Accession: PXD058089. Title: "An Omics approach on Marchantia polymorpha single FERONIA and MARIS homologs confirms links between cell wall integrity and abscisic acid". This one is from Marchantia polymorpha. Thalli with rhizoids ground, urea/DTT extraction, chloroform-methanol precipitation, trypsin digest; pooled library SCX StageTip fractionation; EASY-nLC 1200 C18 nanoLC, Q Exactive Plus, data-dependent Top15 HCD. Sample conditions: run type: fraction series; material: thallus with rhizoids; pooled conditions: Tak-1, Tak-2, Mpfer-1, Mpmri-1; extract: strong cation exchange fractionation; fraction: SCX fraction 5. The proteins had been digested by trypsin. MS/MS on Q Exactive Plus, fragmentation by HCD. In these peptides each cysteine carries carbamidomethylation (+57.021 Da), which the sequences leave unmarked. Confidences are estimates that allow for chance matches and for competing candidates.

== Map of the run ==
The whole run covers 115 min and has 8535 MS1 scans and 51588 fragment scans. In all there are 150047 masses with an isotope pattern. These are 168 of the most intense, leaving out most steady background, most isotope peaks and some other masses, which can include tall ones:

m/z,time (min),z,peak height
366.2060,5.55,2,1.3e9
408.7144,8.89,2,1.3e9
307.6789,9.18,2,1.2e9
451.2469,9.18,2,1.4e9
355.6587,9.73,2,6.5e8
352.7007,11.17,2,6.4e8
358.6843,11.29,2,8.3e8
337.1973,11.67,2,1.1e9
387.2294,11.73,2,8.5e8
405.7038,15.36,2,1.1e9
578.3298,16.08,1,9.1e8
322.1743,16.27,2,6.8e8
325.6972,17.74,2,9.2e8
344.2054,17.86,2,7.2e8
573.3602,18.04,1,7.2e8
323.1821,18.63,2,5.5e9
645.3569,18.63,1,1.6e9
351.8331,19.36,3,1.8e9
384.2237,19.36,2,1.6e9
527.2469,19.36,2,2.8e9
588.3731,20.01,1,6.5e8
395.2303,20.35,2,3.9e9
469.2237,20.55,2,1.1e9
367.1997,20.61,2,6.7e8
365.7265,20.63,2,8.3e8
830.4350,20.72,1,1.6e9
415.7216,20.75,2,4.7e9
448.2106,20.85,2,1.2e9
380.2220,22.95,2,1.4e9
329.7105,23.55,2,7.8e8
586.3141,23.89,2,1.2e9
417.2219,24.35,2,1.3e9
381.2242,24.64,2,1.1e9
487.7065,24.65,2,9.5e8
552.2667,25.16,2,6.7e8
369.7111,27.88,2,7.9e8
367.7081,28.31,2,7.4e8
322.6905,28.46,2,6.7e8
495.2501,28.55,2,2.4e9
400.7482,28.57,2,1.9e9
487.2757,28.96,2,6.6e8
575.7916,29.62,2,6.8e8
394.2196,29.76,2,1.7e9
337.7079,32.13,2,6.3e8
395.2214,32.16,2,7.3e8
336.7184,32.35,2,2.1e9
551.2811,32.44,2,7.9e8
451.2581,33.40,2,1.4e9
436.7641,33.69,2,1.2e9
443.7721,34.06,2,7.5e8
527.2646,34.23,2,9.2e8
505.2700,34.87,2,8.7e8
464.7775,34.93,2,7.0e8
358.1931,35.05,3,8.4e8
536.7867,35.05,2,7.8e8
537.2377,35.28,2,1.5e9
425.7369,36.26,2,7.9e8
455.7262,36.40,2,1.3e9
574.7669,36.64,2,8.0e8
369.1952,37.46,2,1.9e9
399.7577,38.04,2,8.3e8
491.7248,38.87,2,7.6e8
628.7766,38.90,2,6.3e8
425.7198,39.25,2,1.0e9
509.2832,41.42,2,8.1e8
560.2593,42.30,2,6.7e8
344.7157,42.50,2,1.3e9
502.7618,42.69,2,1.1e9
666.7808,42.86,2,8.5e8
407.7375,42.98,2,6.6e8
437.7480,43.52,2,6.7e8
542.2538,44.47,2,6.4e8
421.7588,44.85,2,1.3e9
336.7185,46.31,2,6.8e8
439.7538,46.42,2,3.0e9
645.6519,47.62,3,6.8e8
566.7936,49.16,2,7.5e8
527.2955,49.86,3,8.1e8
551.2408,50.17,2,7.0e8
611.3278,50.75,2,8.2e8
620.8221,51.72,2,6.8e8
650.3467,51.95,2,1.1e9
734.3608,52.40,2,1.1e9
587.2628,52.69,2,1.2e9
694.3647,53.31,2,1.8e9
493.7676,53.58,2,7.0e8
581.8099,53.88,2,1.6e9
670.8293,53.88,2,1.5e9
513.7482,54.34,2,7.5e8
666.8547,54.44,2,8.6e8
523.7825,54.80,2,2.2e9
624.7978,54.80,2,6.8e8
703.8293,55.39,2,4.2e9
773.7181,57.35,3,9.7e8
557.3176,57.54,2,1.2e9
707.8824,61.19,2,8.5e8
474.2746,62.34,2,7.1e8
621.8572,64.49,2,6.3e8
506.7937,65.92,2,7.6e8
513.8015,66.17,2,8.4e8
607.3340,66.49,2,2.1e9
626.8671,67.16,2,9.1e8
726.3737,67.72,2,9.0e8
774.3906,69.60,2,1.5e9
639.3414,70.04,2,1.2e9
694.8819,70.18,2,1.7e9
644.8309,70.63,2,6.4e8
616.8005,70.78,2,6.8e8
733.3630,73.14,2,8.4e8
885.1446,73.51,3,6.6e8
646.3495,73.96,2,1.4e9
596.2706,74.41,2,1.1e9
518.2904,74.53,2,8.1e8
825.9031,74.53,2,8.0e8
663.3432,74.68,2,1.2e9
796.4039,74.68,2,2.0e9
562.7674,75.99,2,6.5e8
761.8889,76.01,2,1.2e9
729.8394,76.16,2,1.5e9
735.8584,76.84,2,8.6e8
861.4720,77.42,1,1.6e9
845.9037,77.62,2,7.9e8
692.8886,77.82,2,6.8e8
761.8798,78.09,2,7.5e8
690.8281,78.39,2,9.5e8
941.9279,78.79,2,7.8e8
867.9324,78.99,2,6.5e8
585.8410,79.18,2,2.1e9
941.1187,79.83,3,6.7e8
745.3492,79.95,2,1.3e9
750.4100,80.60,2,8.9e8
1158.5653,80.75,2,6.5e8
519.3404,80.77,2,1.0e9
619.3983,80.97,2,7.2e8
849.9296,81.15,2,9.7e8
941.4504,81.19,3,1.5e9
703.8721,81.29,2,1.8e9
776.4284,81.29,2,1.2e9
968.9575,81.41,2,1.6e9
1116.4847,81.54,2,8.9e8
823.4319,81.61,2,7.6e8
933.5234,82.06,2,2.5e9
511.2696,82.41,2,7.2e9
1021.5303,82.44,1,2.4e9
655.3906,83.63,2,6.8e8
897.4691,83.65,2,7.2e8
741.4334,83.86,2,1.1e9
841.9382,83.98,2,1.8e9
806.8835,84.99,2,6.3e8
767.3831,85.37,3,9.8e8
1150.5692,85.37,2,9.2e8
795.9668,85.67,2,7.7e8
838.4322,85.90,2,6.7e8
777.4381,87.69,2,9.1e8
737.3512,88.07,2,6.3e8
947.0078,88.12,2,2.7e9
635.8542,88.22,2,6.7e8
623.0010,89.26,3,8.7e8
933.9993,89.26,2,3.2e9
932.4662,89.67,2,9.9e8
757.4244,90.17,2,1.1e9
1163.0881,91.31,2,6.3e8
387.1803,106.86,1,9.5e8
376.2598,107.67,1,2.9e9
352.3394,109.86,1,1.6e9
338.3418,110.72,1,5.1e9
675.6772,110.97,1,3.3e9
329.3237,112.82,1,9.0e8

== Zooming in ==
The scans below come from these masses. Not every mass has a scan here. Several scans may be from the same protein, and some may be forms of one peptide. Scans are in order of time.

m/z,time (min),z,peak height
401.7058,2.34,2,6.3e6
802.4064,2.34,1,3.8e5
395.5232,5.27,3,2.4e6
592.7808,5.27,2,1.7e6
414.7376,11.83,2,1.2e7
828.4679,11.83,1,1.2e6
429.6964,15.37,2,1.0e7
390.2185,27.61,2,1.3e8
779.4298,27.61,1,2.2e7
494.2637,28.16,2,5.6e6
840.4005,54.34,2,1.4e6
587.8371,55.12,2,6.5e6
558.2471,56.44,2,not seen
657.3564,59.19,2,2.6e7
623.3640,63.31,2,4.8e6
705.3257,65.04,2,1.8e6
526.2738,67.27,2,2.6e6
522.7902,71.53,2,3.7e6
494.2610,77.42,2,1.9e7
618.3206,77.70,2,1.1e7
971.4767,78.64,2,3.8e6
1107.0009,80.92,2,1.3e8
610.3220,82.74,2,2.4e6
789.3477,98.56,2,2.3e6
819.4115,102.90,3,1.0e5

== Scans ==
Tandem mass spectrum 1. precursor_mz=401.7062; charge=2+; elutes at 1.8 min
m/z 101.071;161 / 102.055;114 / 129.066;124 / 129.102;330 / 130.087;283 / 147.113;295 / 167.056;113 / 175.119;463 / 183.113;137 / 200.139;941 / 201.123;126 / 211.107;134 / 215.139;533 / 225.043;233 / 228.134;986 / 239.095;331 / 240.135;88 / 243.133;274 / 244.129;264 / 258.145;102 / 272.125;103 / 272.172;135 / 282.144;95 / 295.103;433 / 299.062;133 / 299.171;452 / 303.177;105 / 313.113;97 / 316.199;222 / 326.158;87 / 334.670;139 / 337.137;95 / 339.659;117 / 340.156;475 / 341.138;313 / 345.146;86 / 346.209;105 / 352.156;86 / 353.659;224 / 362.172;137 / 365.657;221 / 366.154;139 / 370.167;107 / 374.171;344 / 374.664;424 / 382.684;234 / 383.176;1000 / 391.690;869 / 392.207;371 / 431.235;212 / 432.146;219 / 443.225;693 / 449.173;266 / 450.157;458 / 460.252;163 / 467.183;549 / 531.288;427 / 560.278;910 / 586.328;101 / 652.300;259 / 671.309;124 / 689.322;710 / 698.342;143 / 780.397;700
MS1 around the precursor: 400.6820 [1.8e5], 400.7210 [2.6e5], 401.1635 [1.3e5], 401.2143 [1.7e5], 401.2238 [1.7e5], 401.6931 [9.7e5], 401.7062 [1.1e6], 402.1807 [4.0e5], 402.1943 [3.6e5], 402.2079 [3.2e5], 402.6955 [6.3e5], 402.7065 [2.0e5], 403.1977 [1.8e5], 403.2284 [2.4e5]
Best match: IEEAGQR
Conf.: 80%
Protein: Glycoside hydrolase family 3 N-terminal domain-containing protein (AXG93_4201s1600, A0A176WAY7), if the peptide is right
Assigned peaks: [(101.071, "imm Q"), (102.055, "imm E"), (175.119, "y(1)"), (215.139, "a(2)"), (243.133, "b(2)"), (303.177, "y(2)"), (431.235, "y(4)"), (560.278, "y(5)"), (671.309, "y(6)-H2O"), (689.322, "y(6)")]

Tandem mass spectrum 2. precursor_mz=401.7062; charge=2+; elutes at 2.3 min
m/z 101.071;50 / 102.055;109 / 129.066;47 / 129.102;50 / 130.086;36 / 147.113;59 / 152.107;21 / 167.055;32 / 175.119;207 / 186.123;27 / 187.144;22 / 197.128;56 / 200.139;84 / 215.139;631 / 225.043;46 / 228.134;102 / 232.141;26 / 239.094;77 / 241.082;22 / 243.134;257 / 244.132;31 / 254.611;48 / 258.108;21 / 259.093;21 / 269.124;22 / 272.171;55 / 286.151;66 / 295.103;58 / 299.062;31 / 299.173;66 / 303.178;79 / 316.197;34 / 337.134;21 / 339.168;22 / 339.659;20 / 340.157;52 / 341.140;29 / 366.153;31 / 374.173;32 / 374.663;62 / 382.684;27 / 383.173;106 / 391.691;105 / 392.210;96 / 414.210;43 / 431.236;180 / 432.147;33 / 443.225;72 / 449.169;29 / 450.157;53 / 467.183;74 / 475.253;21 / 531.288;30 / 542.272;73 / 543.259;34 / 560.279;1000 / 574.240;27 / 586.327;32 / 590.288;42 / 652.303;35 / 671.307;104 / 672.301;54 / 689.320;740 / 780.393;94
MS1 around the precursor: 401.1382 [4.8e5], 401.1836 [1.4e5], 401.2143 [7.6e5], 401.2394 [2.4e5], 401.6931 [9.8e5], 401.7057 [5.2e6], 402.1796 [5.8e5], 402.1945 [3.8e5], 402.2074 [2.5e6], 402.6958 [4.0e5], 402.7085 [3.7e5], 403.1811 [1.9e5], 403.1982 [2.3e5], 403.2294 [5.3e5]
Best match: IEEAGQR
Conf.: 90%
Protein: Glycoside hydrolase family 3 N-terminal domain-containing protein (AXG93_4201s1600, A0A176WAY7)
Assigned peaks: [(101.071, "imm Q"), (102.055, "imm E"), (129.066, "AG internal"), (175.119, "y(1)"), (215.139, "a(2)"), (241.082, "EE-H2O internal"), (243.134, "b(2)"), (258.108, "EAG internal"), (259.093, "EE internal"), (286.151, "y(2)-NH3"), (303.178, "y(2)"), (414.210, "y(4)-NH3"), (431.236, "y(4)"), (542.272, "y(5)-H2O"), (560.279, "y(5)"), (671.307, "y(6)-H2O"), (672.301, "y(6)-NH3"), (689.320, "y(6)")]

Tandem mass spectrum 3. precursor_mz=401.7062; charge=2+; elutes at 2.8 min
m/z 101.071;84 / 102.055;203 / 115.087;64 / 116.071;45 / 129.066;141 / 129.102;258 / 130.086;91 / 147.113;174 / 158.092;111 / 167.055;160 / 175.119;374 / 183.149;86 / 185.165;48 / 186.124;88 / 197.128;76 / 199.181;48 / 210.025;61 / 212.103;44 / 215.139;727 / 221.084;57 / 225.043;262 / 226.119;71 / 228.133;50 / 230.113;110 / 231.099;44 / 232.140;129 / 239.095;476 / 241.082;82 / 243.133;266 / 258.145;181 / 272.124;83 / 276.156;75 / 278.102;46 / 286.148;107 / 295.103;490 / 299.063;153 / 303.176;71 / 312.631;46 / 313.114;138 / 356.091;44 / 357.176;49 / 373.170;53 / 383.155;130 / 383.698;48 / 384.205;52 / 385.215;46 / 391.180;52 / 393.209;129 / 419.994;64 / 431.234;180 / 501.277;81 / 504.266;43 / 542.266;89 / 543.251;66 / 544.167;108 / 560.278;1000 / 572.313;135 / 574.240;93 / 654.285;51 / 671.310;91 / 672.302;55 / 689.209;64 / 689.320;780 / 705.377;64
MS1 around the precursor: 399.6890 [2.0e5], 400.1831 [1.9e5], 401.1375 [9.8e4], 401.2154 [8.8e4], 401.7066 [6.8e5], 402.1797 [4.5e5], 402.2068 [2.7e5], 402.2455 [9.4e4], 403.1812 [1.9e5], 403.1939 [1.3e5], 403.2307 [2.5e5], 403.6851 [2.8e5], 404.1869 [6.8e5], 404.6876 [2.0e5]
Same precursor as scan 2. Shared peaks include that scan's b(2), y(1), y(2), y(4), y(5) and y(6).
Best match: IEEAGQR
Conf.: 90%
Protein: Glycoside hydrolase family 3 N-terminal domain-containing protein (AXG93_4201s1600, A0A176WAY7)
Assigned peaks: [(101.071, "imm Q"), (102.055, "imm E"), (129.066, "AG internal"), (158.092, "y(1)-NH3"), (175.119, "y(1)"), (215.139, "a(2)"), (243.133, "b(2)"), (272.124, "y(5)-NH3++"), (286.148, "y(2)-NH3"), (303.176, "y(2)"), (431.234, "y(4)"), (542.266, "y(5)-H2O"), (543.251, "y(5)-NH3"), (560.278, "y(5)"), (671.310, "y(6)-H2O"), (672.302, "y(6)-NH3"), (689.320, "y(6)")]

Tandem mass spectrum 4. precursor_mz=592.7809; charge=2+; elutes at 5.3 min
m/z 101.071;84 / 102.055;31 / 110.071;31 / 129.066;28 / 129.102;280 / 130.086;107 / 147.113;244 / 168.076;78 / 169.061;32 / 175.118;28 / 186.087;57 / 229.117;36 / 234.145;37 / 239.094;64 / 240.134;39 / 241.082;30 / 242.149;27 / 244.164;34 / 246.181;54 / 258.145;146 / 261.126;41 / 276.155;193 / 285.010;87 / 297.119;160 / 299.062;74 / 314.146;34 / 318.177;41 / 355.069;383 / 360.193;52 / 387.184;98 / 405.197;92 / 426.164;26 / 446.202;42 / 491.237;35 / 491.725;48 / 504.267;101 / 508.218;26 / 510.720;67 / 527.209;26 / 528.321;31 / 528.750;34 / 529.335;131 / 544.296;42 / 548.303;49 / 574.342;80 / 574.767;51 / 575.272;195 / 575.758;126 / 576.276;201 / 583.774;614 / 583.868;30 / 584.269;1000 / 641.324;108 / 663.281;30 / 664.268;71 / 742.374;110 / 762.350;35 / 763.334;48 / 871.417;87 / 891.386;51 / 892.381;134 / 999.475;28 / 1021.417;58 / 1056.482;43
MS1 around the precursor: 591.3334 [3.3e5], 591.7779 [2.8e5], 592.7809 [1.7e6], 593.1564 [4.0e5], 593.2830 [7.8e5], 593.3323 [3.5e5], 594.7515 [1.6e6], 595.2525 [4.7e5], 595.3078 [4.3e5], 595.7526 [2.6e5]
Best match: QGQETHVEEK
Conf.: 99%
Protein: Kinesin motor domain-containing protein (AXG93_638s1310, A0A176W645)
Assigned peaks: [(101.071, "a(1)"), (102.055, "imm E"), (110.071, "imm H"), (129.102, "y(1)-H2O"), (130.086, "y(1)-NH3"), (147.113, "y(1)"), (168.076, "b(2)-H2O"), (169.061, "b(2)-NH3"), (186.087, "b(2)"), (229.117, "VE internal"), (258.145, "y(2)-H2O"), (276.155, "y(2)"), (297.119, "b(3)-NH3"), (314.146, "b(3)"), (387.184, "y(3)-H2O"), (405.197, "y(3)"), (426.164, "b(4)-NH3"), (446.202, "b(8)-H2O++"), (491.237, "y(8)-H2O++"), (491.725, "y(8)-NH3++"), (504.267, "y(4)"), (510.720, "b(9)-H2O++"), (527.209, "b(5)-NH3"), (528.750, "y(9)++"), (583.774, "p-H2O++"), (584.269, "p-NH3++"), (641.324, "y(5)"), (663.281, "b(6)-H2O"), (664.268, "b(6)-NH3"), (742.374, "y(6)"), (762.350, "b(7)-H2O"), (763.334, "b(7)-NH3"), (871.417, "y(7)"), (891.386, "b(8)-H2O"), (892.381, "b(8)-NH3"), (999.475, "y(8)"), (1021.417, "b(9)-NH3"), (1056.482, "y(9)")]

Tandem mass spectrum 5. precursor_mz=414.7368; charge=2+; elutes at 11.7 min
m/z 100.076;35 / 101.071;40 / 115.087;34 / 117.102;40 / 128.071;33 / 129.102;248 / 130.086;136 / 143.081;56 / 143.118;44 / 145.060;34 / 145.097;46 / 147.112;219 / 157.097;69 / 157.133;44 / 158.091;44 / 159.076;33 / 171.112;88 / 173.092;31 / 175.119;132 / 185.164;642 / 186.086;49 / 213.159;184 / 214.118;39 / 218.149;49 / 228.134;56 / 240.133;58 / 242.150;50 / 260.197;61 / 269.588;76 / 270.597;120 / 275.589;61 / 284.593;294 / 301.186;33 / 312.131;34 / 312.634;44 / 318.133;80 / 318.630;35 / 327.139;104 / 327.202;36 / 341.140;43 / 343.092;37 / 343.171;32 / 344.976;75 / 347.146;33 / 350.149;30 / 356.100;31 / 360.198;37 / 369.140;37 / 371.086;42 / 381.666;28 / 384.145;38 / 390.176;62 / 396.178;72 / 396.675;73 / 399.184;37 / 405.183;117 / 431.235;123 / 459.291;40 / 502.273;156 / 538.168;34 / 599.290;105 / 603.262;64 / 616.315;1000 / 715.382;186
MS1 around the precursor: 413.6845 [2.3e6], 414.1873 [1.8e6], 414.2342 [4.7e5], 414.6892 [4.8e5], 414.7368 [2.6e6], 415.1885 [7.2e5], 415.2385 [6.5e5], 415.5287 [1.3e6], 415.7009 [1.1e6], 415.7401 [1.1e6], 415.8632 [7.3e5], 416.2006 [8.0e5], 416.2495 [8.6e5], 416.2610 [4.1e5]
Best match: IVNAANAR
Conf.: 99%
Protein: Plastocyanin-like domain-containing protein (AXG93_2506s1070, A0A176VXY4)
Assigned peaks: [(115.087, "AA-CO internal"), (143.081, "AA internal"), (158.091, "y(1)-NH3"), (175.119, "y(1)"), (185.164, "a(2)"), (186.086, "NA internal"), (213.159, "b(2)"), (214.118, "VN internal"), (327.202, "b(3)"), (343.171, "y(3)-NH3"), (360.198, "y(3)"), (431.235, "y(4)"), (502.273, "y(5)"), (599.290, "y(6)-NH3"), (616.315, "y(6)"), (715.382, "y(7)")]

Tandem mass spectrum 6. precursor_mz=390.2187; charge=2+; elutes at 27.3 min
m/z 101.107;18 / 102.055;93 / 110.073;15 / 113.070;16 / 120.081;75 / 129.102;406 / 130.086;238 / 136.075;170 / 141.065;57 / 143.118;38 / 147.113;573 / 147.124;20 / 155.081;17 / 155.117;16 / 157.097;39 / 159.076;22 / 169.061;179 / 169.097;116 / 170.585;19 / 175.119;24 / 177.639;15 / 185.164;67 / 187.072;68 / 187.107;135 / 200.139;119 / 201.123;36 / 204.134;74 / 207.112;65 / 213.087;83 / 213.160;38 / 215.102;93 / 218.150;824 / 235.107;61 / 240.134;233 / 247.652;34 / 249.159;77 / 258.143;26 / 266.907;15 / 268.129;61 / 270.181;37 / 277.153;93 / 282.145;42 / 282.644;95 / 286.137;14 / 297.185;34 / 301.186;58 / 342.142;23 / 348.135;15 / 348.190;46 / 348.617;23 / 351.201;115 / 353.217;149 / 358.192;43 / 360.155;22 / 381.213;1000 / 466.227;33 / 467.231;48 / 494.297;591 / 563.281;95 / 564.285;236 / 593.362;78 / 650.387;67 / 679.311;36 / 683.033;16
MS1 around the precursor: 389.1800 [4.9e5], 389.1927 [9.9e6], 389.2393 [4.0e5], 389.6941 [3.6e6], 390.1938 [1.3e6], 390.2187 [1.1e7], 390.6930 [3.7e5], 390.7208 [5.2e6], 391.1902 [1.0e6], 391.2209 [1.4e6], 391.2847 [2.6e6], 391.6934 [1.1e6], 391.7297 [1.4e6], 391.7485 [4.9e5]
Best match: EGVLYAK
Conf.: 99%
Protein: Plectin/eS10 N-terminal domain-containing protein (AXG93_773s1910, A0A176WA08)
Assigned peaks: [(101.107, "imm K"), (102.055, "a(1)"), (129.102, "y(1)-H2O"), (130.086, "y(1)-NH3"), (136.075, "imm Y"), (147.113, "y(1)"), (157.097, "GV internal"), (159.076, "a(2)"), (169.061, "b(2)-H2O"), (185.164, "VL-CO internal"), (187.072, "b(2)"), (200.139, "y(2)-H2O"), (201.123, "y(2)-NH3"), (207.112, "YA-CO internal"), (213.160, "VL internal"), (218.150, "y(2)"), (235.107, "YA internal"), (247.652, "y(4)++"), (249.159, "LY-CO internal"), (258.143, "a(3)"), (268.129, "b(3)-H2O"), (270.181, "GVL internal"), (277.153, "LY internal"), (286.137, "b(3)"), (297.185, "y(5)++"), (348.190, "LYA internal"), (381.213, "y(3)"), (494.297, "y(4)"), (593.362, "y(5)"), (650.387, "y(6)")]

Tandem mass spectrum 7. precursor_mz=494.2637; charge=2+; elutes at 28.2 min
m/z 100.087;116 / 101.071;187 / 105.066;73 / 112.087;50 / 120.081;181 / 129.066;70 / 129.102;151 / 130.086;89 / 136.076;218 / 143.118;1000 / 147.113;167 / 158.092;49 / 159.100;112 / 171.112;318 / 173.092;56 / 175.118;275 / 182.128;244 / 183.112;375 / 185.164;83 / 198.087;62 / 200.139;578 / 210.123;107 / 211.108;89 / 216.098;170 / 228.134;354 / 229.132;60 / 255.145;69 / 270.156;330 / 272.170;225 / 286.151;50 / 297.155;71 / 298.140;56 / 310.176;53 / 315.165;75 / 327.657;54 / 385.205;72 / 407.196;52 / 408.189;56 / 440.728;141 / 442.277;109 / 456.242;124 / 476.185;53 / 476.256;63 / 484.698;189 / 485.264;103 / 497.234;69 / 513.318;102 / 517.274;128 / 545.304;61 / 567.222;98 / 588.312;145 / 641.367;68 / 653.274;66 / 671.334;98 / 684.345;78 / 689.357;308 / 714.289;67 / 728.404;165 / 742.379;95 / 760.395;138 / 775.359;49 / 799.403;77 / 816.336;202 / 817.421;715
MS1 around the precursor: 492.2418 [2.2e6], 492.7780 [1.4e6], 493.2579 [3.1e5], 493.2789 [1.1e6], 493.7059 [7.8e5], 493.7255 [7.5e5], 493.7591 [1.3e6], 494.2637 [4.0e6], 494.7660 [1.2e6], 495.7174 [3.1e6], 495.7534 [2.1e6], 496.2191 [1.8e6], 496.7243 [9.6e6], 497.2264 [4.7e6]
Best match: AVGATALNDR
Conf.: 95%
Protein: Kinesin motor domain-containing protein (AXG93_638s1310, A0A176W645)
Assigned peaks: [(101.071, "GA-CO internal"), (112.087, "imm R-NH3"), (129.066, "GA internal"), (143.118, "a(2)"), (158.092, "y(1)-NH3"), (171.112, "b(2)"), (173.092, "AT internal"), (175.118, "y(1)"), (200.139, "a(3)"), (210.123, "b(3)-H2O"), (228.134, "b(3)"), (485.264, "p-H2O++"), (517.274, "y(4)"), (588.312, "y(5)"), (689.357, "y(6)"), (742.379, "y(7)-H2O"), (760.395, "y(7)"), (799.403, "y(8)-H2O"), (817.421, "y(8)")]

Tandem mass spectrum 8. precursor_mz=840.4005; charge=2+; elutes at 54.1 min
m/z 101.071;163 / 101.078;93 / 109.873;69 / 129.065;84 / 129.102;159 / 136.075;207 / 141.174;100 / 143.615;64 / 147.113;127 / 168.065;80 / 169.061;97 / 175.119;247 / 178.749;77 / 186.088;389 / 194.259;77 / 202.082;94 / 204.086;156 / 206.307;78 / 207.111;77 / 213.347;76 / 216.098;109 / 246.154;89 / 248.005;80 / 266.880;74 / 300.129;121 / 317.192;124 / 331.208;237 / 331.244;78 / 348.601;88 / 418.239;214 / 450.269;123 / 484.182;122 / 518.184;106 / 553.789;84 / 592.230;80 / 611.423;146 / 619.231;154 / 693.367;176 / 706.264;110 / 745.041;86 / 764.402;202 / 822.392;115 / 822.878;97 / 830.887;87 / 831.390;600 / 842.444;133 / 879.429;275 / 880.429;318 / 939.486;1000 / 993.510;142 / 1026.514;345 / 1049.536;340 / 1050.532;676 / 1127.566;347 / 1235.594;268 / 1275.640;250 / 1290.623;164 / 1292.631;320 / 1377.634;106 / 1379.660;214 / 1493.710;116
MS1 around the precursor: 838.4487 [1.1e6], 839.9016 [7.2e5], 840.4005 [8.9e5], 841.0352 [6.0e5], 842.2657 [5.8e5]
Best match: QSSSYTSPGPLEDGVR
Conf.: 95%
Protein: 1-phosphatidylinositol 4-kinase (AXG93_1433s1260, A0A176W8W1)
Assigned peaks: [(101.071, "a(1)"), (136.075, "imm Y"), (175.119, "y(1)"), (216.098, "b(2)"), (331.208, "y(3)"), (831.390, "p-H2O++"), (842.444, "y(8)"), (939.486, "y(9)"), (1026.514, "y(10)"), (1127.566, "y(11)"), (1290.623, "y(12)")]
Another precursor seems to contribute: GQNSGGQGLDAFQTAAR (2+, m/z 839.40): b(2) 186.088, y(2) 246.154, b(3) 300.129, y(3) 317.192, y(4) 418.239, y(6) 693.367, y(7) 764.402, y(8) 879.429, y(10) 1049.536

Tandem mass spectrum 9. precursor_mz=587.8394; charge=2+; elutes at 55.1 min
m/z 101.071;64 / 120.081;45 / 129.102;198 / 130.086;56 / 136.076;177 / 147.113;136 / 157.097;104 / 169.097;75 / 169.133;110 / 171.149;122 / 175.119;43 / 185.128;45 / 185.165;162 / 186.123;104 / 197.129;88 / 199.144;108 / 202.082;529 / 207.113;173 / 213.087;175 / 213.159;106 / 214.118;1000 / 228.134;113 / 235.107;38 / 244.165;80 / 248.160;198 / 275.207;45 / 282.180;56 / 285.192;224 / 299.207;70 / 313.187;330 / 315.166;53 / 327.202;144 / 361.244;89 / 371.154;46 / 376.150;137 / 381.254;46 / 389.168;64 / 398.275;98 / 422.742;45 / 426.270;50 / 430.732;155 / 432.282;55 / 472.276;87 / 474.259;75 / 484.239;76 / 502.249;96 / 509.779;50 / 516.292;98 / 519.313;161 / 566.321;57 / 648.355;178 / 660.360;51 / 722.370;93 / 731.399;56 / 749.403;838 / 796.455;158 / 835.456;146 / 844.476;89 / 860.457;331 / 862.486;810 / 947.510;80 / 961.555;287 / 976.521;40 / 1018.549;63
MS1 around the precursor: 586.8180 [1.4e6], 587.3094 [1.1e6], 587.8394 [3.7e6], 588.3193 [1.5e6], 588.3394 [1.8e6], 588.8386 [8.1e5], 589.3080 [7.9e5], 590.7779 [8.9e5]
Best match: GGVVLTESAITK
Conf.: 99%
Protein: Very-long-chain 3-oxoacyl-CoA synthase (Mp_6g02350, A0AAF6BMQ2)
Assigned peaks: [(129.102, "y(1)-H2O"), (130.086, "y(1)-NH3"), (147.113, "y(1)"), (157.097, "GV internal"), (171.149, "VV-CO internal"), (185.128, "AI internal"), (185.165, "VL-CO internal"), (186.123, "a(3)"), (199.144, "VV internal"), (213.159, "VL internal"), (214.118, "b(3)"), (248.160, "y(2)"), (285.192, "a(4)"), (313.187, "b(4)"), (361.244, "y(3)"), (389.168, "TESA internal"), (398.275, "a(5)"), (422.742, "y(8)-H2O++"), (426.270, "b(5)"), (432.282, "y(4)"), (472.276, "y(9)-H2O++"), (519.313, "y(5)"), (648.355, "y(6)"), (731.399, "y(7)-H2O"), (749.403, "y(7)"), (844.476, "y(8)-H2O"), (862.486, "y(8)"), (961.555, "y(9)")]

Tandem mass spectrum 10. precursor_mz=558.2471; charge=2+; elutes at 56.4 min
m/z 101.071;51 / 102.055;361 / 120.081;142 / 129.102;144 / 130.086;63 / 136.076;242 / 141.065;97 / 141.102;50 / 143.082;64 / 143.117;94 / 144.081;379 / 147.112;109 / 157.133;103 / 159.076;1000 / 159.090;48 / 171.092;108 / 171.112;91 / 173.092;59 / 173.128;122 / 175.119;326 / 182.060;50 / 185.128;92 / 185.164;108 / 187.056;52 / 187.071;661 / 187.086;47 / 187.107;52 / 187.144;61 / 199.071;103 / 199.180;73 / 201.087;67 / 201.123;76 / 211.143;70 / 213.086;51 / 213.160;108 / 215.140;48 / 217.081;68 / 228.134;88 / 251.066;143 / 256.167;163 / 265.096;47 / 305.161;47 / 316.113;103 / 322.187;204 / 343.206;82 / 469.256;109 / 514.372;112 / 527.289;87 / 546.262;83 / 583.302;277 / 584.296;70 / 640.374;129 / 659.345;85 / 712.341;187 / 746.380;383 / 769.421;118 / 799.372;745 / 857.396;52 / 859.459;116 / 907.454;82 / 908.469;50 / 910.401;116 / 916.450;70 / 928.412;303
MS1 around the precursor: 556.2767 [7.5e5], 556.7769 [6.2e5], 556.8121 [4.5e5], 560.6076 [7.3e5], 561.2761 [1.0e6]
Best match: DAESENFFR isolated at M+1
Conf.: 99%
Protein: 1-phosphatidylinositol 4-kinase (AXG93_1433s1260, A0A176W8W1)
Assigned peaks: [(102.055, "imm E"), (120.081, "imm F"), (159.076, "a(2)"), (173.092, "AE-CO internal"), (175.119, "y(1)"), (187.071, "b(2)"), (199.071, "ES-H2O internal"), (201.087, "AE internal"), (217.081, "ES internal"), (305.161, "y(2)-NH3"), (316.113, "b(3)"), (322.187, "y(2)"), (469.256, "y(3)"), (583.302, "y(4)"), (712.341, "y(5)"), (799.372, "y(6)"), (910.401, "y(7)-H2O"), (928.412, "y(7)")]

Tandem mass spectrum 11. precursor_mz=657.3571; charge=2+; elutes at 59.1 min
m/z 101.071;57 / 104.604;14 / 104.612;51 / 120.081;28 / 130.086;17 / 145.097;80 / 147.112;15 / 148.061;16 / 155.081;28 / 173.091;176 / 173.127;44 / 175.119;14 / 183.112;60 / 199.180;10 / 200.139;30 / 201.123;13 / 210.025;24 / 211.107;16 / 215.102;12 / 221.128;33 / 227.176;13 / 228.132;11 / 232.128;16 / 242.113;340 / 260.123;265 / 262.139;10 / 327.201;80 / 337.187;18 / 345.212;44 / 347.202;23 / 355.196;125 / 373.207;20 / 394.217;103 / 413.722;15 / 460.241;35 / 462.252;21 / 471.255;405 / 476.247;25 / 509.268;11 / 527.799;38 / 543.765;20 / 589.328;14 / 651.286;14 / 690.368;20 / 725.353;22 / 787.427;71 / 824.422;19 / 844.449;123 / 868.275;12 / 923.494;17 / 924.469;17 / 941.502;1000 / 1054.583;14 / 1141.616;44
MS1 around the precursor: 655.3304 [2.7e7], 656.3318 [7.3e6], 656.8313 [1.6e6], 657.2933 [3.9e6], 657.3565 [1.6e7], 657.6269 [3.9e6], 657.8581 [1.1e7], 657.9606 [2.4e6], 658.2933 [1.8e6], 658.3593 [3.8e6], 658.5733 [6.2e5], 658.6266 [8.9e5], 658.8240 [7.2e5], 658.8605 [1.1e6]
Best match: TASLPGPTLEATR
Conf.: 99%
Protein: Plastocyanin-like domain-containing protein (AXG93_2506s1070, A0A176VXY4)
Assigned peaks: [(145.097, "a(2)"), (155.081, "b(2)-H2O"), (173.091, "b(2)"), (173.127, "SL-CO internal"), (175.119, "y(1)"), (183.112, "SL-H2O internal"), (201.123, "SL internal"), (232.128, "a(3)"), (242.113, "b(3)-H2O"), (260.123, "b(3)"), (345.212, "a(4)"), (347.202, "y(3)"), (355.196, "b(4)-H2O"), (373.207, "b(4)"), (394.217, "y(7)++"), (413.722, "y(8)-H2O++"), (462.252, "y(9)-H2O++"), (471.255, "y(9)++"), (476.247, "y(4)"), (509.268, "b(6)-H2O"), (527.799, "y(10)++"), (589.328, "y(5)"), (787.427, "y(7)"), (844.449, "y(8)"), (923.494, "y(9)-H2O"), (924.469, "y(9)-NH3"), (941.502, "y(9)"), (1054.583, "y(10)"), (1141.616, "y(11)")]

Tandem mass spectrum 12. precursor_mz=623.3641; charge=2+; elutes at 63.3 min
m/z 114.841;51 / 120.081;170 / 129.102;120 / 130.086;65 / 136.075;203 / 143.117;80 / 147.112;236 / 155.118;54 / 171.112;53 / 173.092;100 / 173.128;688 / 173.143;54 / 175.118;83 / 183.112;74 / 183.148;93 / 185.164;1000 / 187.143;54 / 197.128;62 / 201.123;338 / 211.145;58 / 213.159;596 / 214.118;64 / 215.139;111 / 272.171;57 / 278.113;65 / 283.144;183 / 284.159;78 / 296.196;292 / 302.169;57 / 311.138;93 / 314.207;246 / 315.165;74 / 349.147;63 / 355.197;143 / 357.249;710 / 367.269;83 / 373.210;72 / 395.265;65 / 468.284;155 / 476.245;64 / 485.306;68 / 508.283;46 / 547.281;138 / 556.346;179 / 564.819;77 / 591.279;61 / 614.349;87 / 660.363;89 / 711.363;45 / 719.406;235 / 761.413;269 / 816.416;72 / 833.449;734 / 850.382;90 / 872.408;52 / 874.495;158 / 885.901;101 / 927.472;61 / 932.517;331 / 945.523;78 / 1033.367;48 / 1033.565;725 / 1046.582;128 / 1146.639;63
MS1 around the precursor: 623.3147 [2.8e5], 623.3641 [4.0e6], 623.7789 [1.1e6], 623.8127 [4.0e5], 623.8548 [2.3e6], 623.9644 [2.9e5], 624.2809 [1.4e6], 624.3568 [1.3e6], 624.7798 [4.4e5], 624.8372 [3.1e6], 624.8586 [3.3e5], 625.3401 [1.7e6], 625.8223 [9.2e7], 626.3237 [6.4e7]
Best match: VLTVNYAQPIK
Conf.: 99%
Protein: RRM domain-containing protein (Mp_7g12540, A0AAF6BYT5)
Assigned peaks: [(129.102, "y(1)-H2O"), (130.086, "y(1)-NH3"), (136.075, "imm Y"), (147.112, "y(1)"), (183.148, "PI-CO internal"), (185.164, "a(2)"), (187.143, "LT-CO internal"), (197.128, "LT-H2O internal"), (211.145, "PI internal"), (213.159, "b(2)"), (214.118, "VN internal"), (215.139, "LT internal"), (278.113, "NY internal"), (296.196, "b(3)-H2O"), (314.207, "b(3)"), (315.165, "TVN internal"), (349.147, "NYA internal"), (357.249, "y(3)"), (395.265, "b(4)-H2O"), (468.284, "y(4)-NH3"), (485.306, "y(4)"), (508.283, "y(9)-H2O++"), (556.346, "y(5)"), (564.819, "y(10)-H2O++"), (719.406, "y(6)"), (761.413, "b(7)"), (816.416, "y(7)-NH3"), (833.449, "y(7)"), (932.517, "y(8)"), (1033.565, "y(9)"), (1146.639, "y(10)")]
Another precursor seems to contribute: SITAITLATNGGK (2+, m/z 623.85): b(2) 201.123, b(3) 302.169, b(4) 373.210, y(5) 476.245, y(6) 547.281, y(7) 660.363, y(9) 874.495, y(11) 1046.582

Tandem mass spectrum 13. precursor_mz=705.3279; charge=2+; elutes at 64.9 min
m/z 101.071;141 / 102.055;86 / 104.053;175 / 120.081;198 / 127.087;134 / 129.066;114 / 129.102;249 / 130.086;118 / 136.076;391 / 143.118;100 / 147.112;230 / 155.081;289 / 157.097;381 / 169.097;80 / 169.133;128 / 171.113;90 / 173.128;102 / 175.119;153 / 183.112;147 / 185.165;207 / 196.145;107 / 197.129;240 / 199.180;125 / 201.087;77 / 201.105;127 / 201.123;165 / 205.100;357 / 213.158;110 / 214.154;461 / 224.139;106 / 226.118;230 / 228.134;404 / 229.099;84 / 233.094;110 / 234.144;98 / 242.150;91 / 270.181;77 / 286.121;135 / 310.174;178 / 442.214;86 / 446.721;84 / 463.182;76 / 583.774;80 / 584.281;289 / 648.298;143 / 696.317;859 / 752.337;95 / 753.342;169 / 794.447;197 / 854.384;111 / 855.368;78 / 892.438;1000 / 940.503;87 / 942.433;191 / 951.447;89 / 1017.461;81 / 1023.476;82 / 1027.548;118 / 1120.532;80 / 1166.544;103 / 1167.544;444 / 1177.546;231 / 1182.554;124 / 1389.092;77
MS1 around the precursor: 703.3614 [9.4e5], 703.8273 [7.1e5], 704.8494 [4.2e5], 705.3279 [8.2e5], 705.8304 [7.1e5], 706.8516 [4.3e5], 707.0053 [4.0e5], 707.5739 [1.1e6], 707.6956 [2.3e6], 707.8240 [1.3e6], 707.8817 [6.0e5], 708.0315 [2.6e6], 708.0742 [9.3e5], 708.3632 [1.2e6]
Best match: TMGPMPVPSYDSK
Conf.: 99%
Protein: Plastocyanin-like domain-containing protein (AXG93_2506s1070, A0A176VXY4)
Assigned peaks: [(104.053, "imm M"), (129.102, "y(1)-H2O"), (130.086, "y(1)-NH3"), (136.076, "imm Y"), (147.112, "y(1)"), (205.100, "a(2)"), (233.094, "b(2)"), (234.144, "y(2)"), (286.121, "MGP internal"), (446.721, "y(8)++"), (463.182, "PSYD internal"), (696.317, "y(6)"), (892.438, "y(8)"), (1023.476, "y(9)"), (1120.532, "y(10)"), (1177.546, "y(11)")]

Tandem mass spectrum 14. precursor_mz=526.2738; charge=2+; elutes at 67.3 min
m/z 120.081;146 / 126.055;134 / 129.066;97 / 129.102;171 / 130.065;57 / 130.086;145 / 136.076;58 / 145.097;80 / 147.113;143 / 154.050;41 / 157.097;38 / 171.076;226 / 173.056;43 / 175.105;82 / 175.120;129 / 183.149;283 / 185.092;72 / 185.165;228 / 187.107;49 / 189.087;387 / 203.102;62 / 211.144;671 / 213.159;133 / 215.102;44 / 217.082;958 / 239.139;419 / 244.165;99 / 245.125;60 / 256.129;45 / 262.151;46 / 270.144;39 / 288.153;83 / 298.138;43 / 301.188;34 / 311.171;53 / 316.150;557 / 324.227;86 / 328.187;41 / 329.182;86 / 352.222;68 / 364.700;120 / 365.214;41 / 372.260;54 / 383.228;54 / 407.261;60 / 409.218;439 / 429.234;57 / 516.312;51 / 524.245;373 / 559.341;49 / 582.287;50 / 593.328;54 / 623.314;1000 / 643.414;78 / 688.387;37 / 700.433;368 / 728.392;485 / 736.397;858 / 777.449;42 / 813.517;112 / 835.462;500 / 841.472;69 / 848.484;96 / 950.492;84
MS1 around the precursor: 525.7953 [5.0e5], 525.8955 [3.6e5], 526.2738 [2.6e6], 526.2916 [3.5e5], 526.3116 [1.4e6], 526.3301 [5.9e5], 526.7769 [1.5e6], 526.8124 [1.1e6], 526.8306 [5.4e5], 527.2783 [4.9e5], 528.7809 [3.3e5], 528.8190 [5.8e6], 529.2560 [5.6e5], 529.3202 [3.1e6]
Best match: TDVIVDFSR
Conf.: 99%
Protein: Plastocyanin-like domain-containing protein (AXG93_2506s1070, A0A176VXY4)
Assigned peaks: [(120.081, "imm F"), (175.120, "y(1)"), (185.165, "VI-CO internal"), (187.107, "DV-CO internal"), (189.087, "a(2)"), (213.159, "VI internal"), (215.102, "DV internal"), (217.082, "b(2)"), (245.125, "y(2)-NH3"), (262.151, "y(2)"), (288.153, "a(3)"), (298.138, "b(3)-H2O"), (316.150, "b(3)"), (328.187, "DVI internal"), (409.218, "y(3)"), (429.234, "b(4)"), (524.245, "y(4)"), (623.314, "y(5)"), (736.397, "y(6)"), (835.462, "y(7)"), (950.492, "y(8)")]
Another precursor seems to contribute: LPIPDGVNVK (2+, m/z 526.31): y(1) 147.113, b(2) 211.144, b(3) 324.227, y(5) 516.312, b(6) 593.328, y(7) 728.392, y(8) 841.472

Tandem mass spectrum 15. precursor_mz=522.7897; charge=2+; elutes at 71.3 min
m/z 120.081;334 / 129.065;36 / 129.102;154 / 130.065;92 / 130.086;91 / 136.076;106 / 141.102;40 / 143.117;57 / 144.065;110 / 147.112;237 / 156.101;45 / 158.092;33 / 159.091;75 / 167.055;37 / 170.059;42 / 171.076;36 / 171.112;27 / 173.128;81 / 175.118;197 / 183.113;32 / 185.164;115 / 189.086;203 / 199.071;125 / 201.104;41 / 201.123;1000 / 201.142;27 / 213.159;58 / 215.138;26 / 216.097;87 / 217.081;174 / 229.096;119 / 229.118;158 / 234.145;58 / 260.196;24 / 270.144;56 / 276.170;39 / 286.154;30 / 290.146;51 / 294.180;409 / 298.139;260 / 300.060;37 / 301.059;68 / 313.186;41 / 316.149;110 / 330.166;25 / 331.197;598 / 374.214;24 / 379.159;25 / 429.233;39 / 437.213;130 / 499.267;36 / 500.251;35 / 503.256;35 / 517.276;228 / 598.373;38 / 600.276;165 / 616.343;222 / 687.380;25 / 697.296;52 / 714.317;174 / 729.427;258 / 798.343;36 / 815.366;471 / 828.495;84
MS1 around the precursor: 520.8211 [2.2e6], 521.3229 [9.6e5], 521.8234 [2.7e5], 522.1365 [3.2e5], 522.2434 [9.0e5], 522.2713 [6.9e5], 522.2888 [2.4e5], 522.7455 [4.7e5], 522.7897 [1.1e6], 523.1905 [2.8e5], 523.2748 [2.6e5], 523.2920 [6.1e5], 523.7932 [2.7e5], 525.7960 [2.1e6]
Best match: DTVIVWPSK
Conf.: 99%
Protein: Plastocyanin-like domain-containing protein (AXG93_2506s1070, A0A176VXY4)
Assigned peaks: [(129.102, "y(1)-H2O"), (130.086, "y(1)-NH3"), (147.112, "y(1)"), (159.091, "imm W"), (189.086, "a(2)"), (199.071, "b(2)-H2O"), (217.081, "b(2)"), (234.145, "y(2)"), (298.139, "b(3)-H2O"), (313.186, "y(3)-H2O"), (316.149, "b(3)"), (331.197, "y(3)"), (429.233, "b(4)"), (499.267, "y(4)-H2O"), (500.251, "y(4)-NH3"), (517.276, "y(4)"), (616.343, "y(5)"), (729.427, "y(6)"), (828.495, "y(7)")]

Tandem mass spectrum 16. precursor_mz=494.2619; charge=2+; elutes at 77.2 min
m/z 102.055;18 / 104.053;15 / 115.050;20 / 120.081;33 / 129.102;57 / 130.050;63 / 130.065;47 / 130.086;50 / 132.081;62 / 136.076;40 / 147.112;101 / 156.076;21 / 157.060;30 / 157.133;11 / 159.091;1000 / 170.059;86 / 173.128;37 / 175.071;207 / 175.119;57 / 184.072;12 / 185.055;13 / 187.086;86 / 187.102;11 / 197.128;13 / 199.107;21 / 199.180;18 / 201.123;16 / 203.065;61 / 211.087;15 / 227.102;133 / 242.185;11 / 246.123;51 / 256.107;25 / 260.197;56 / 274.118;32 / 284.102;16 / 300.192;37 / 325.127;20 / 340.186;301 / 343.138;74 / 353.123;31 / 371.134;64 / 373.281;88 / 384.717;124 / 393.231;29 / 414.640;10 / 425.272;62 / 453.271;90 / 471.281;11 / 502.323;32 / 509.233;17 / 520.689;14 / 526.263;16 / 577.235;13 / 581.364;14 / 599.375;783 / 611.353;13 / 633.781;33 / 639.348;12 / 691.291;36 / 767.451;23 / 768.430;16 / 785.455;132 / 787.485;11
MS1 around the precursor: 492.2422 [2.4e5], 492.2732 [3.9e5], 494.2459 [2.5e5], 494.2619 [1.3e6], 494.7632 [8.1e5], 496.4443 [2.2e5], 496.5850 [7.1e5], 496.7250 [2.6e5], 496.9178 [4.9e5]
Best match: DSWPELIK
Conf.: 99%
Protein: ribulose-phosphate 3-epimerase (AXG93_3964s1060, A0A176WCC3)
Assigned peaks: [(102.055, "imm E"), (129.102, "y(1)-H2O"), (130.086, "y(1)-NH3"), (147.112, "y(1)"), (159.091, "imm W"), (175.071, "a(2)"), (185.055, "b(2)-H2O"), (199.107, "PE-CO internal"), (203.065, "b(2)"), (227.102, "PE internal"), (242.185, "y(2)-H2O"), (246.123, "SW-CO internal"), (256.107, "SW-H2O internal"), (260.197, "y(2)"), (274.118, "SW internal"), (300.192, "y(5)++"), (340.186, "PEL internal"), (371.134, "b(3)-H2O"), (373.281, "y(3)"), (384.717, "y(6)-NH3++"), (393.231, "y(6)++"), (453.271, "PELI internal"), (502.323, "y(4)"), (526.263, "WPEL internal"), (581.364, "y(5)-H2O"), (599.375, "y(5)"), (767.451, "y(6)-H2O"), (768.430, "y(6)-NH3"), (785.455, "y(6)")]

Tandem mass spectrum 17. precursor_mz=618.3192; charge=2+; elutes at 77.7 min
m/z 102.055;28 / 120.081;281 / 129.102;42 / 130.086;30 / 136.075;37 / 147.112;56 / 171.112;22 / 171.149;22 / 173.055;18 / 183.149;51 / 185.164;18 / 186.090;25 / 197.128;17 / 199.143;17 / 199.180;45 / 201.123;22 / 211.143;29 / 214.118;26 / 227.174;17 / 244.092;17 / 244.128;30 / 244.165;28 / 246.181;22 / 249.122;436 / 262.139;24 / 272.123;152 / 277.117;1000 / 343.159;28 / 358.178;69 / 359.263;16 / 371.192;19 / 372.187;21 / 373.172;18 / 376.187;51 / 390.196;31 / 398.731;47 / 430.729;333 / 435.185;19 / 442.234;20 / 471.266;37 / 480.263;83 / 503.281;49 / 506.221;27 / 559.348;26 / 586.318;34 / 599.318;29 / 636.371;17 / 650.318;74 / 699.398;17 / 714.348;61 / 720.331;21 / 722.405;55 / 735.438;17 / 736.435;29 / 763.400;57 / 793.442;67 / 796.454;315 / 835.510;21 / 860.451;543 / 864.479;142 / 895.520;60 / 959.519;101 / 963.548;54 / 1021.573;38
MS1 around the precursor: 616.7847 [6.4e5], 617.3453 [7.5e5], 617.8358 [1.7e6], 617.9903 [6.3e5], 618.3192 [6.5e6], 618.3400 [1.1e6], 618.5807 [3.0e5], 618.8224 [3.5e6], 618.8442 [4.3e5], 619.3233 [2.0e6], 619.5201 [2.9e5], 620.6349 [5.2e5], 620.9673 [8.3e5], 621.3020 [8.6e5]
Best match: FEVPLM(ox)IQDK
Conf.: 99%
Protein: Plastocyanin-like domain-containing protein (AXG93_2506s1070, A0A176VXY4)
Assigned peaks: [(102.055, "imm E"), (120.081, "imm F"), (129.102, "y(1)-H2O"), (130.086, "y(1)-NH3"), (147.112, "y(1)"), (183.149, "PL-CO internal"), (197.128, "VP internal"), (211.143, "PL internal"), (244.092, "QD internal"), (244.128, "y(2)-H2O"), (249.122, "a(2)"), (262.139, "y(2)"), (277.117, "b(2)"), (358.178, "b(3)-H2O"), (372.187, "y(3)-H2O"), (373.172, "y(3)-NH3"), (376.187, "b(3)"), (390.196, "y(3)"), (398.731, "y(7)-CH4SO++"), (430.729, "y(7)++"), (480.263, "y(8)++"), (503.281, "y(4)"), (586.318, "b(5)"), (599.318, "PLM(ox)IQ internal"), (650.318, "y(5)"), (699.398, "y(6)-CH4SO"), (714.348, "PLM(ox)IQD internal"), (763.400, "y(6)"), (796.454, "y(7)-CH4SO"), (860.451, "y(7)"), (895.520, "y(8)-CH4SO"), (959.519, "y(8)")]

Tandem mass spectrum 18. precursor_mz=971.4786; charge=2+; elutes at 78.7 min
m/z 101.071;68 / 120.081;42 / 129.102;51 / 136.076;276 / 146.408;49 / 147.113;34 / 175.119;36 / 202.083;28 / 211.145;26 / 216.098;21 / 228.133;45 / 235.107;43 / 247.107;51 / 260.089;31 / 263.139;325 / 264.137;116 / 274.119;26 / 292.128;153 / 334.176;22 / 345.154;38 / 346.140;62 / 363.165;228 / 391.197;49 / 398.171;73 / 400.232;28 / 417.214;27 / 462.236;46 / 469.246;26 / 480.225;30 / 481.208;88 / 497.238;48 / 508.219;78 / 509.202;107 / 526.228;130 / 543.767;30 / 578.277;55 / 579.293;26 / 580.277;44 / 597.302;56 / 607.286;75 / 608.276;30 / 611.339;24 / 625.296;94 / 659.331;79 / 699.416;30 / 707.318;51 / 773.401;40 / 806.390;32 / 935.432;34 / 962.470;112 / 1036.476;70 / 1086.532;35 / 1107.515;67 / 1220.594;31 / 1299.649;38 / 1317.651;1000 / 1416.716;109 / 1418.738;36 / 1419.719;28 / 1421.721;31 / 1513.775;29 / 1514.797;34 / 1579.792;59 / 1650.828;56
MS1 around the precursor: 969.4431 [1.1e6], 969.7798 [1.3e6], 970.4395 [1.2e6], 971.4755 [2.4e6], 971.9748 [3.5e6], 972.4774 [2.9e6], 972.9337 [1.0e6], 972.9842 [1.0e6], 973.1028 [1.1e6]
Best match: QYAYVPLATEVESQSEK
Conf.: 99%
Protein: Proline iminopeptidase (AXG93_3205s1060, A0A176WNG1)
Assigned peaks: [(101.071, "a(1)"), (129.102, "y(1)-H2O"), (136.076, "imm Y"), (147.113, "y(1)"), (211.145, "PL internal"), (216.098, "SQ internal"), (235.107, "YA internal"), (263.139, "YV internal"), (264.137, "a(2)"), (274.119, "b(2)-H2O"), (292.128, "b(2)"), (334.176, "AYV internal"), (345.154, "b(3)-H2O"), (346.140, "b(3)-NH3"), (363.165, "b(3)"), (398.171, "YAY internal"), (497.238, "YAYV internal"), (508.219, "b(4)-H2O"), (509.202, "b(4)-NH3"), (526.228, "b(4)"), (578.277, "y(5)"), (597.302, "a(5)"), (607.286, "b(5)-H2O"), (608.276, "b(5)-NH3"), (611.339, "PLATEV internal"), (625.296, "b(5)"), (659.331, "y(12)++"), (707.318, "y(6)"), (806.390, "y(7)"), (935.432, "y(8)"), (962.470, "p-H2O++"), (1036.476, "y(9)"), (1107.515, "y(10)"), (1220.594, "y(11)"), (1299.649, "y(12)-H2O"), (1317.651, "y(12)"), (1416.716, "y(13)"), (1650.828, "y(15)")]

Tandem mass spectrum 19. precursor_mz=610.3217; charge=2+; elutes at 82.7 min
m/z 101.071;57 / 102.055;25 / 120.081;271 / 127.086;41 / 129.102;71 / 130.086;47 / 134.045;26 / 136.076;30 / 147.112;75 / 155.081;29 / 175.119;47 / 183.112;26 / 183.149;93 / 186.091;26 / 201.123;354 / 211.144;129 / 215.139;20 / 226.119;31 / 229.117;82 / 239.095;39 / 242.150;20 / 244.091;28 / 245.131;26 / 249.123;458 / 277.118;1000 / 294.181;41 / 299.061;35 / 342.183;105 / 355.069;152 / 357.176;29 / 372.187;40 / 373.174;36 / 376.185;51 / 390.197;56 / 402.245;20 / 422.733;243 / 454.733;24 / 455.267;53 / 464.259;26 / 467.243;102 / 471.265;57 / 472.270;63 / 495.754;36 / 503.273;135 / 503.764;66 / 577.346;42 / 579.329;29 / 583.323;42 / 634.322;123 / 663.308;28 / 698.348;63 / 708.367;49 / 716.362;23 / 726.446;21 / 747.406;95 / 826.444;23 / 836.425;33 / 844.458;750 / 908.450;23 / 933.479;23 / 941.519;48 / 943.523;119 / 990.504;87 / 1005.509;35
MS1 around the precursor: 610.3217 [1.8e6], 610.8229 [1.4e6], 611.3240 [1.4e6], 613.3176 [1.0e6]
Relative to scan 17, the neutral mass is about 16.00 Da lighter. The peaks in common include that scan's b(2), b(3), y(1) and y(3). Moved by the same mass, divided by the ion's charge: scan 17's y(5) to 634.322, y(6) to 747.406, y(7) to 844.458, y(7)++ to 422.733, y(8) to 943.523.
Best match: FEVPLMIQDK
Conf.: 99%
Protein: Plastocyanin-like domain-containing protein (AXG93_2506s1070, A0A176VXY4)
Assigned peaks: [(101.071, "imm Q"), (102.055, "imm E"), (120.081, "imm F"), (129.102, "y(1)-H2O"), (130.086, "y(1)-NH3"), (147.112, "y(1)"), (183.149, "PL-CO internal"), (201.123, "EV-CO internal"), (211.144, "PL internal"), (229.117, "EV internal"), (242.150, "IQ internal"), (244.091, "QD internal"), (245.131, "LM internal"), (249.123, "a(2)"), (277.118, "b(2)"), (342.183, "PLM internal"), (357.176, "IQD internal"), (372.187, "y(3)-H2O"), (373.174, "y(3)-NH3"), (376.185, "b(3)"), (390.197, "y(3)"), (422.733, "y(7)++"), (455.267, "PLMI internal"), (472.270, "y(8)++"), (583.323, "PLMIQ internal"), (634.322, "y(5)"), (698.348, "PLMIQD internal"), (747.406, "y(6)"), (826.444, "y(7)-H2O"), (844.458, "y(7)"), (943.523, "y(8)")]

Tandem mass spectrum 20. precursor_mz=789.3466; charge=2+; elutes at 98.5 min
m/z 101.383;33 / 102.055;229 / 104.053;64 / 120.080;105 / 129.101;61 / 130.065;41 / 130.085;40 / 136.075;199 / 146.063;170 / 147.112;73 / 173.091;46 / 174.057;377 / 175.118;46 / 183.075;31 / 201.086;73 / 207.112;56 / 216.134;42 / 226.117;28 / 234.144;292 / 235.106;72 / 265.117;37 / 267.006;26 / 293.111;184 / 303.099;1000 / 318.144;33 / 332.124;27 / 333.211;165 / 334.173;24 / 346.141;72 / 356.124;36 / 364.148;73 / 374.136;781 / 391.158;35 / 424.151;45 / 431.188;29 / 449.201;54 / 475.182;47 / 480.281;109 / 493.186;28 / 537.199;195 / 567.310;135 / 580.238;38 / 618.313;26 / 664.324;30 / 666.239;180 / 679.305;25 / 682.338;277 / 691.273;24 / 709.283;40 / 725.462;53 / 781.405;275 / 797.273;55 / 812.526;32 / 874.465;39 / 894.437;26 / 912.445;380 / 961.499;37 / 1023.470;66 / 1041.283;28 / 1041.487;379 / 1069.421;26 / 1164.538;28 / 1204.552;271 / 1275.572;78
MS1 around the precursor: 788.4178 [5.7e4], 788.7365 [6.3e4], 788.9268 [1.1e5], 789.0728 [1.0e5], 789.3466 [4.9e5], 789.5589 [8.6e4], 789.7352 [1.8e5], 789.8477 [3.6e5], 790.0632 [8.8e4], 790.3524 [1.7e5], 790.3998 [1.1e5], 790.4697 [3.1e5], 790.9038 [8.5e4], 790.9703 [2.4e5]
Best match: (ac)-MEAYEMVDSFVSK
Conf.: 99%
Protein: Very-long-chain 3-oxoacyl-CoA synthase (Mp_6g02350, A0AAF6BMQ2)
Assigned peaks: [(102.055, "imm E"), (104.053, "imm M"), (120.080, "imm F"), (129.101, "y(1)-H2O"), (130.085, "y(1)-NH3"), (136.075, "imm Y"), (146.063, "a(1)"), (147.112, "y(1)"), (173.091, "EA-CO internal"), (174.057, "b(1)"), (183.075, "EA-H2O internal"), (201.086, "EA internal"), (207.112, "AY-CO internal"), (216.134, "y(2)-H2O"), (234.144, "y(2)"), (235.106, "AY internal"), (265.117, "YE-CO internal"), (293.111, "YE internal"), (303.099, "b(2)"), (333.211, "y(3)"), (334.173, "SFV internal"), (346.141, "a(3)"), (356.124, "b(3)-H2O"), (364.148, "EAY internal"), (374.136, "b(3)"), (424.151, "YEM internal"), (449.201, "VDSF internal"), (475.182, "EMVD internal"), (480.281, "y(4)"), (537.199, "b(4)"), (567.310, "y(5)"), (664.324, "y(6)-H2O"), (666.239, "b(5)"), (682.338, "y(6)"), (781.405, "y(7)"), (797.273, "b(6)"), (894.437, "y(8)-H2O"), (912.445, "y(8)"), (1023.470, "y(9)-H2O"), (1041.487, "y(9)"), (1204.552, "y(10)")]

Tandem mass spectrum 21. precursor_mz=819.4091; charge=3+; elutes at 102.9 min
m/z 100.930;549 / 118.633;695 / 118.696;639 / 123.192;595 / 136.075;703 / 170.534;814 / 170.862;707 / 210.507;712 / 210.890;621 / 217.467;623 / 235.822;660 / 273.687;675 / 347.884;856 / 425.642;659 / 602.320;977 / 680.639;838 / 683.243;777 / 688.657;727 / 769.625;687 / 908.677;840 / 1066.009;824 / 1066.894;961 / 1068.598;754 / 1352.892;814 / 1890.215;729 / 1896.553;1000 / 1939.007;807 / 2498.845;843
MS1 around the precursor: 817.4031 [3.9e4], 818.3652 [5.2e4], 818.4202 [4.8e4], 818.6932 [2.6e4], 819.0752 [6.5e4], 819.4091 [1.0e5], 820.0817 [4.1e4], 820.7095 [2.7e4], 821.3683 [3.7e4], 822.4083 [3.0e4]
Best match: unidentified

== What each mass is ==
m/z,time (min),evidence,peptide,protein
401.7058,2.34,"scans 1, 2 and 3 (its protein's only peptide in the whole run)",IEEAGQR,Glycoside hydrolase family 3 N-terminal domain-containing protein (A0A176WAY7) (rests on one peptide)
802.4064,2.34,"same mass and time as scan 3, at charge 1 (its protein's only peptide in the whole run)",IEEAGQR,Glycoside hydrolase family 3 N-terminal domain-containing protein (A0A176WAY7) (rests on one peptide)
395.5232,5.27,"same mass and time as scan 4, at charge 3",QGQETHVEEK,Kinesin motor domain-containing protein (A0A176W645)
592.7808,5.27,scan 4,QGQETHVEEK,Kinesin motor domain-containing protein (A0A176W645)
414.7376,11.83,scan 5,IVNAANAR,Plastocyanin-like domain-containing protein (A0A176VXY4)
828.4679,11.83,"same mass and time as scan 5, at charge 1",IVNAANAR,Plastocyanin-like domain-containing protein (A0A176VXY4)
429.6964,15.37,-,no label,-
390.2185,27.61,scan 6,EGVLYAK,Plectin/eS10 N-terminal domain-containing protein (A0A176WA08)
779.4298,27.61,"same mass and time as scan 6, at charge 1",EGVLYAK,Plectin/eS10 N-terminal domain-containing protein (A0A176WA08)
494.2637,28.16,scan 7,AVGATALNDR,Kinesin motor domain-containing protein (A0A176W645)
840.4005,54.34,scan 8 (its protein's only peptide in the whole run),QSSSYTSPGPLEDGVR,1-phosphatidylinositol 4-kinase (A0A176W8W1) (rests on one peptide)
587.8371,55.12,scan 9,GGVVLTESAITK,Very-long-chain 3-oxoacyl-CoA synthase (A0AAF6BMQ2)
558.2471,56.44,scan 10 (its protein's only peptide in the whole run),DAESENFFR isolated at M+1,1-phosphatidylinositol 4-kinase (A0A176W8W1) (rests on one peptide)
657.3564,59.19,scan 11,TASLPGPTLEATR,Plastocyanin-like domain-containing protein (A0A176VXY4)
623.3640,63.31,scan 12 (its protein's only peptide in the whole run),VLTVNYAQPIK,RRM domain-containing protein (A0AAF6BYT5) (rests on one peptide)
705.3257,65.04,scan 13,TMGPMPVPSYDSK,Plastocyanin-like domain-containing protein (A0A176VXY4)
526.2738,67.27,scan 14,TDVIVDFSR,Plastocyanin-like domain-containing protein (A0A176VXY4)
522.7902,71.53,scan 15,DTVIVWPSK,Plastocyanin-like domain-containing protein (A0A176VXY4)
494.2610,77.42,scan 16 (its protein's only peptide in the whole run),DSWPELIK,ribulose-phosphate 3-epimerase (A0A176WCC3) (rests on one peptide)
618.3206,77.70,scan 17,FEVPLM(ox)IQDK,Plastocyanin-like domain-containing protein (A0A176VXY4)
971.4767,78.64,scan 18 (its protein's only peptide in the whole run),QYAYVPLATEVESQSEK,Proline iminopeptidase (A0A176WNG1) (rests on one peptide)
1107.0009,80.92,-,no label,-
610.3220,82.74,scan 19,FEVPLMIQDK,Plastocyanin-like domain-containing protein (A0A176VXY4)
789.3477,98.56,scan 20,(ac)-MEAYEMVDSFVSK,Very-long-chain 3-oxoacyl-CoA synthase (A0AAF6BMQ2)
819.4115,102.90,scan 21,no label,-

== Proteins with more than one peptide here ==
- Scans 4 and 7: 2 peptides of Kinesin motor domain-containing protein (AXG93_638s1310, A0A176W645). These scans cover residues 372-381 and 889-898 of its 1180 residues.
- Scans 5, 11, 13, 14, 15, 17 and 19: 6 peptides of Plastocyanin-like domain-containing protein (AXG93_2506s1070, A0A176VXY4). These scans cover residues 106-118, 241-250, 303-310, 350-358, 412-424 and 535-543 of its 591 residues.
- Scans 8 and 10: 2 peptides of 1-phosphatidylinositol 4-kinase (AXG93_1433s1260, A0A176W8W1). These scans cover residues 188-203 and 250-258 of its 1232 residues.
- Scans 9 and 20: 2 peptides of Very-long-chain 3-oxoacyl-CoA synthase (Mp_6g02350, A0AAF6BMQ2). These scans cover residues 1-13 and 24-35 of its 290 residues.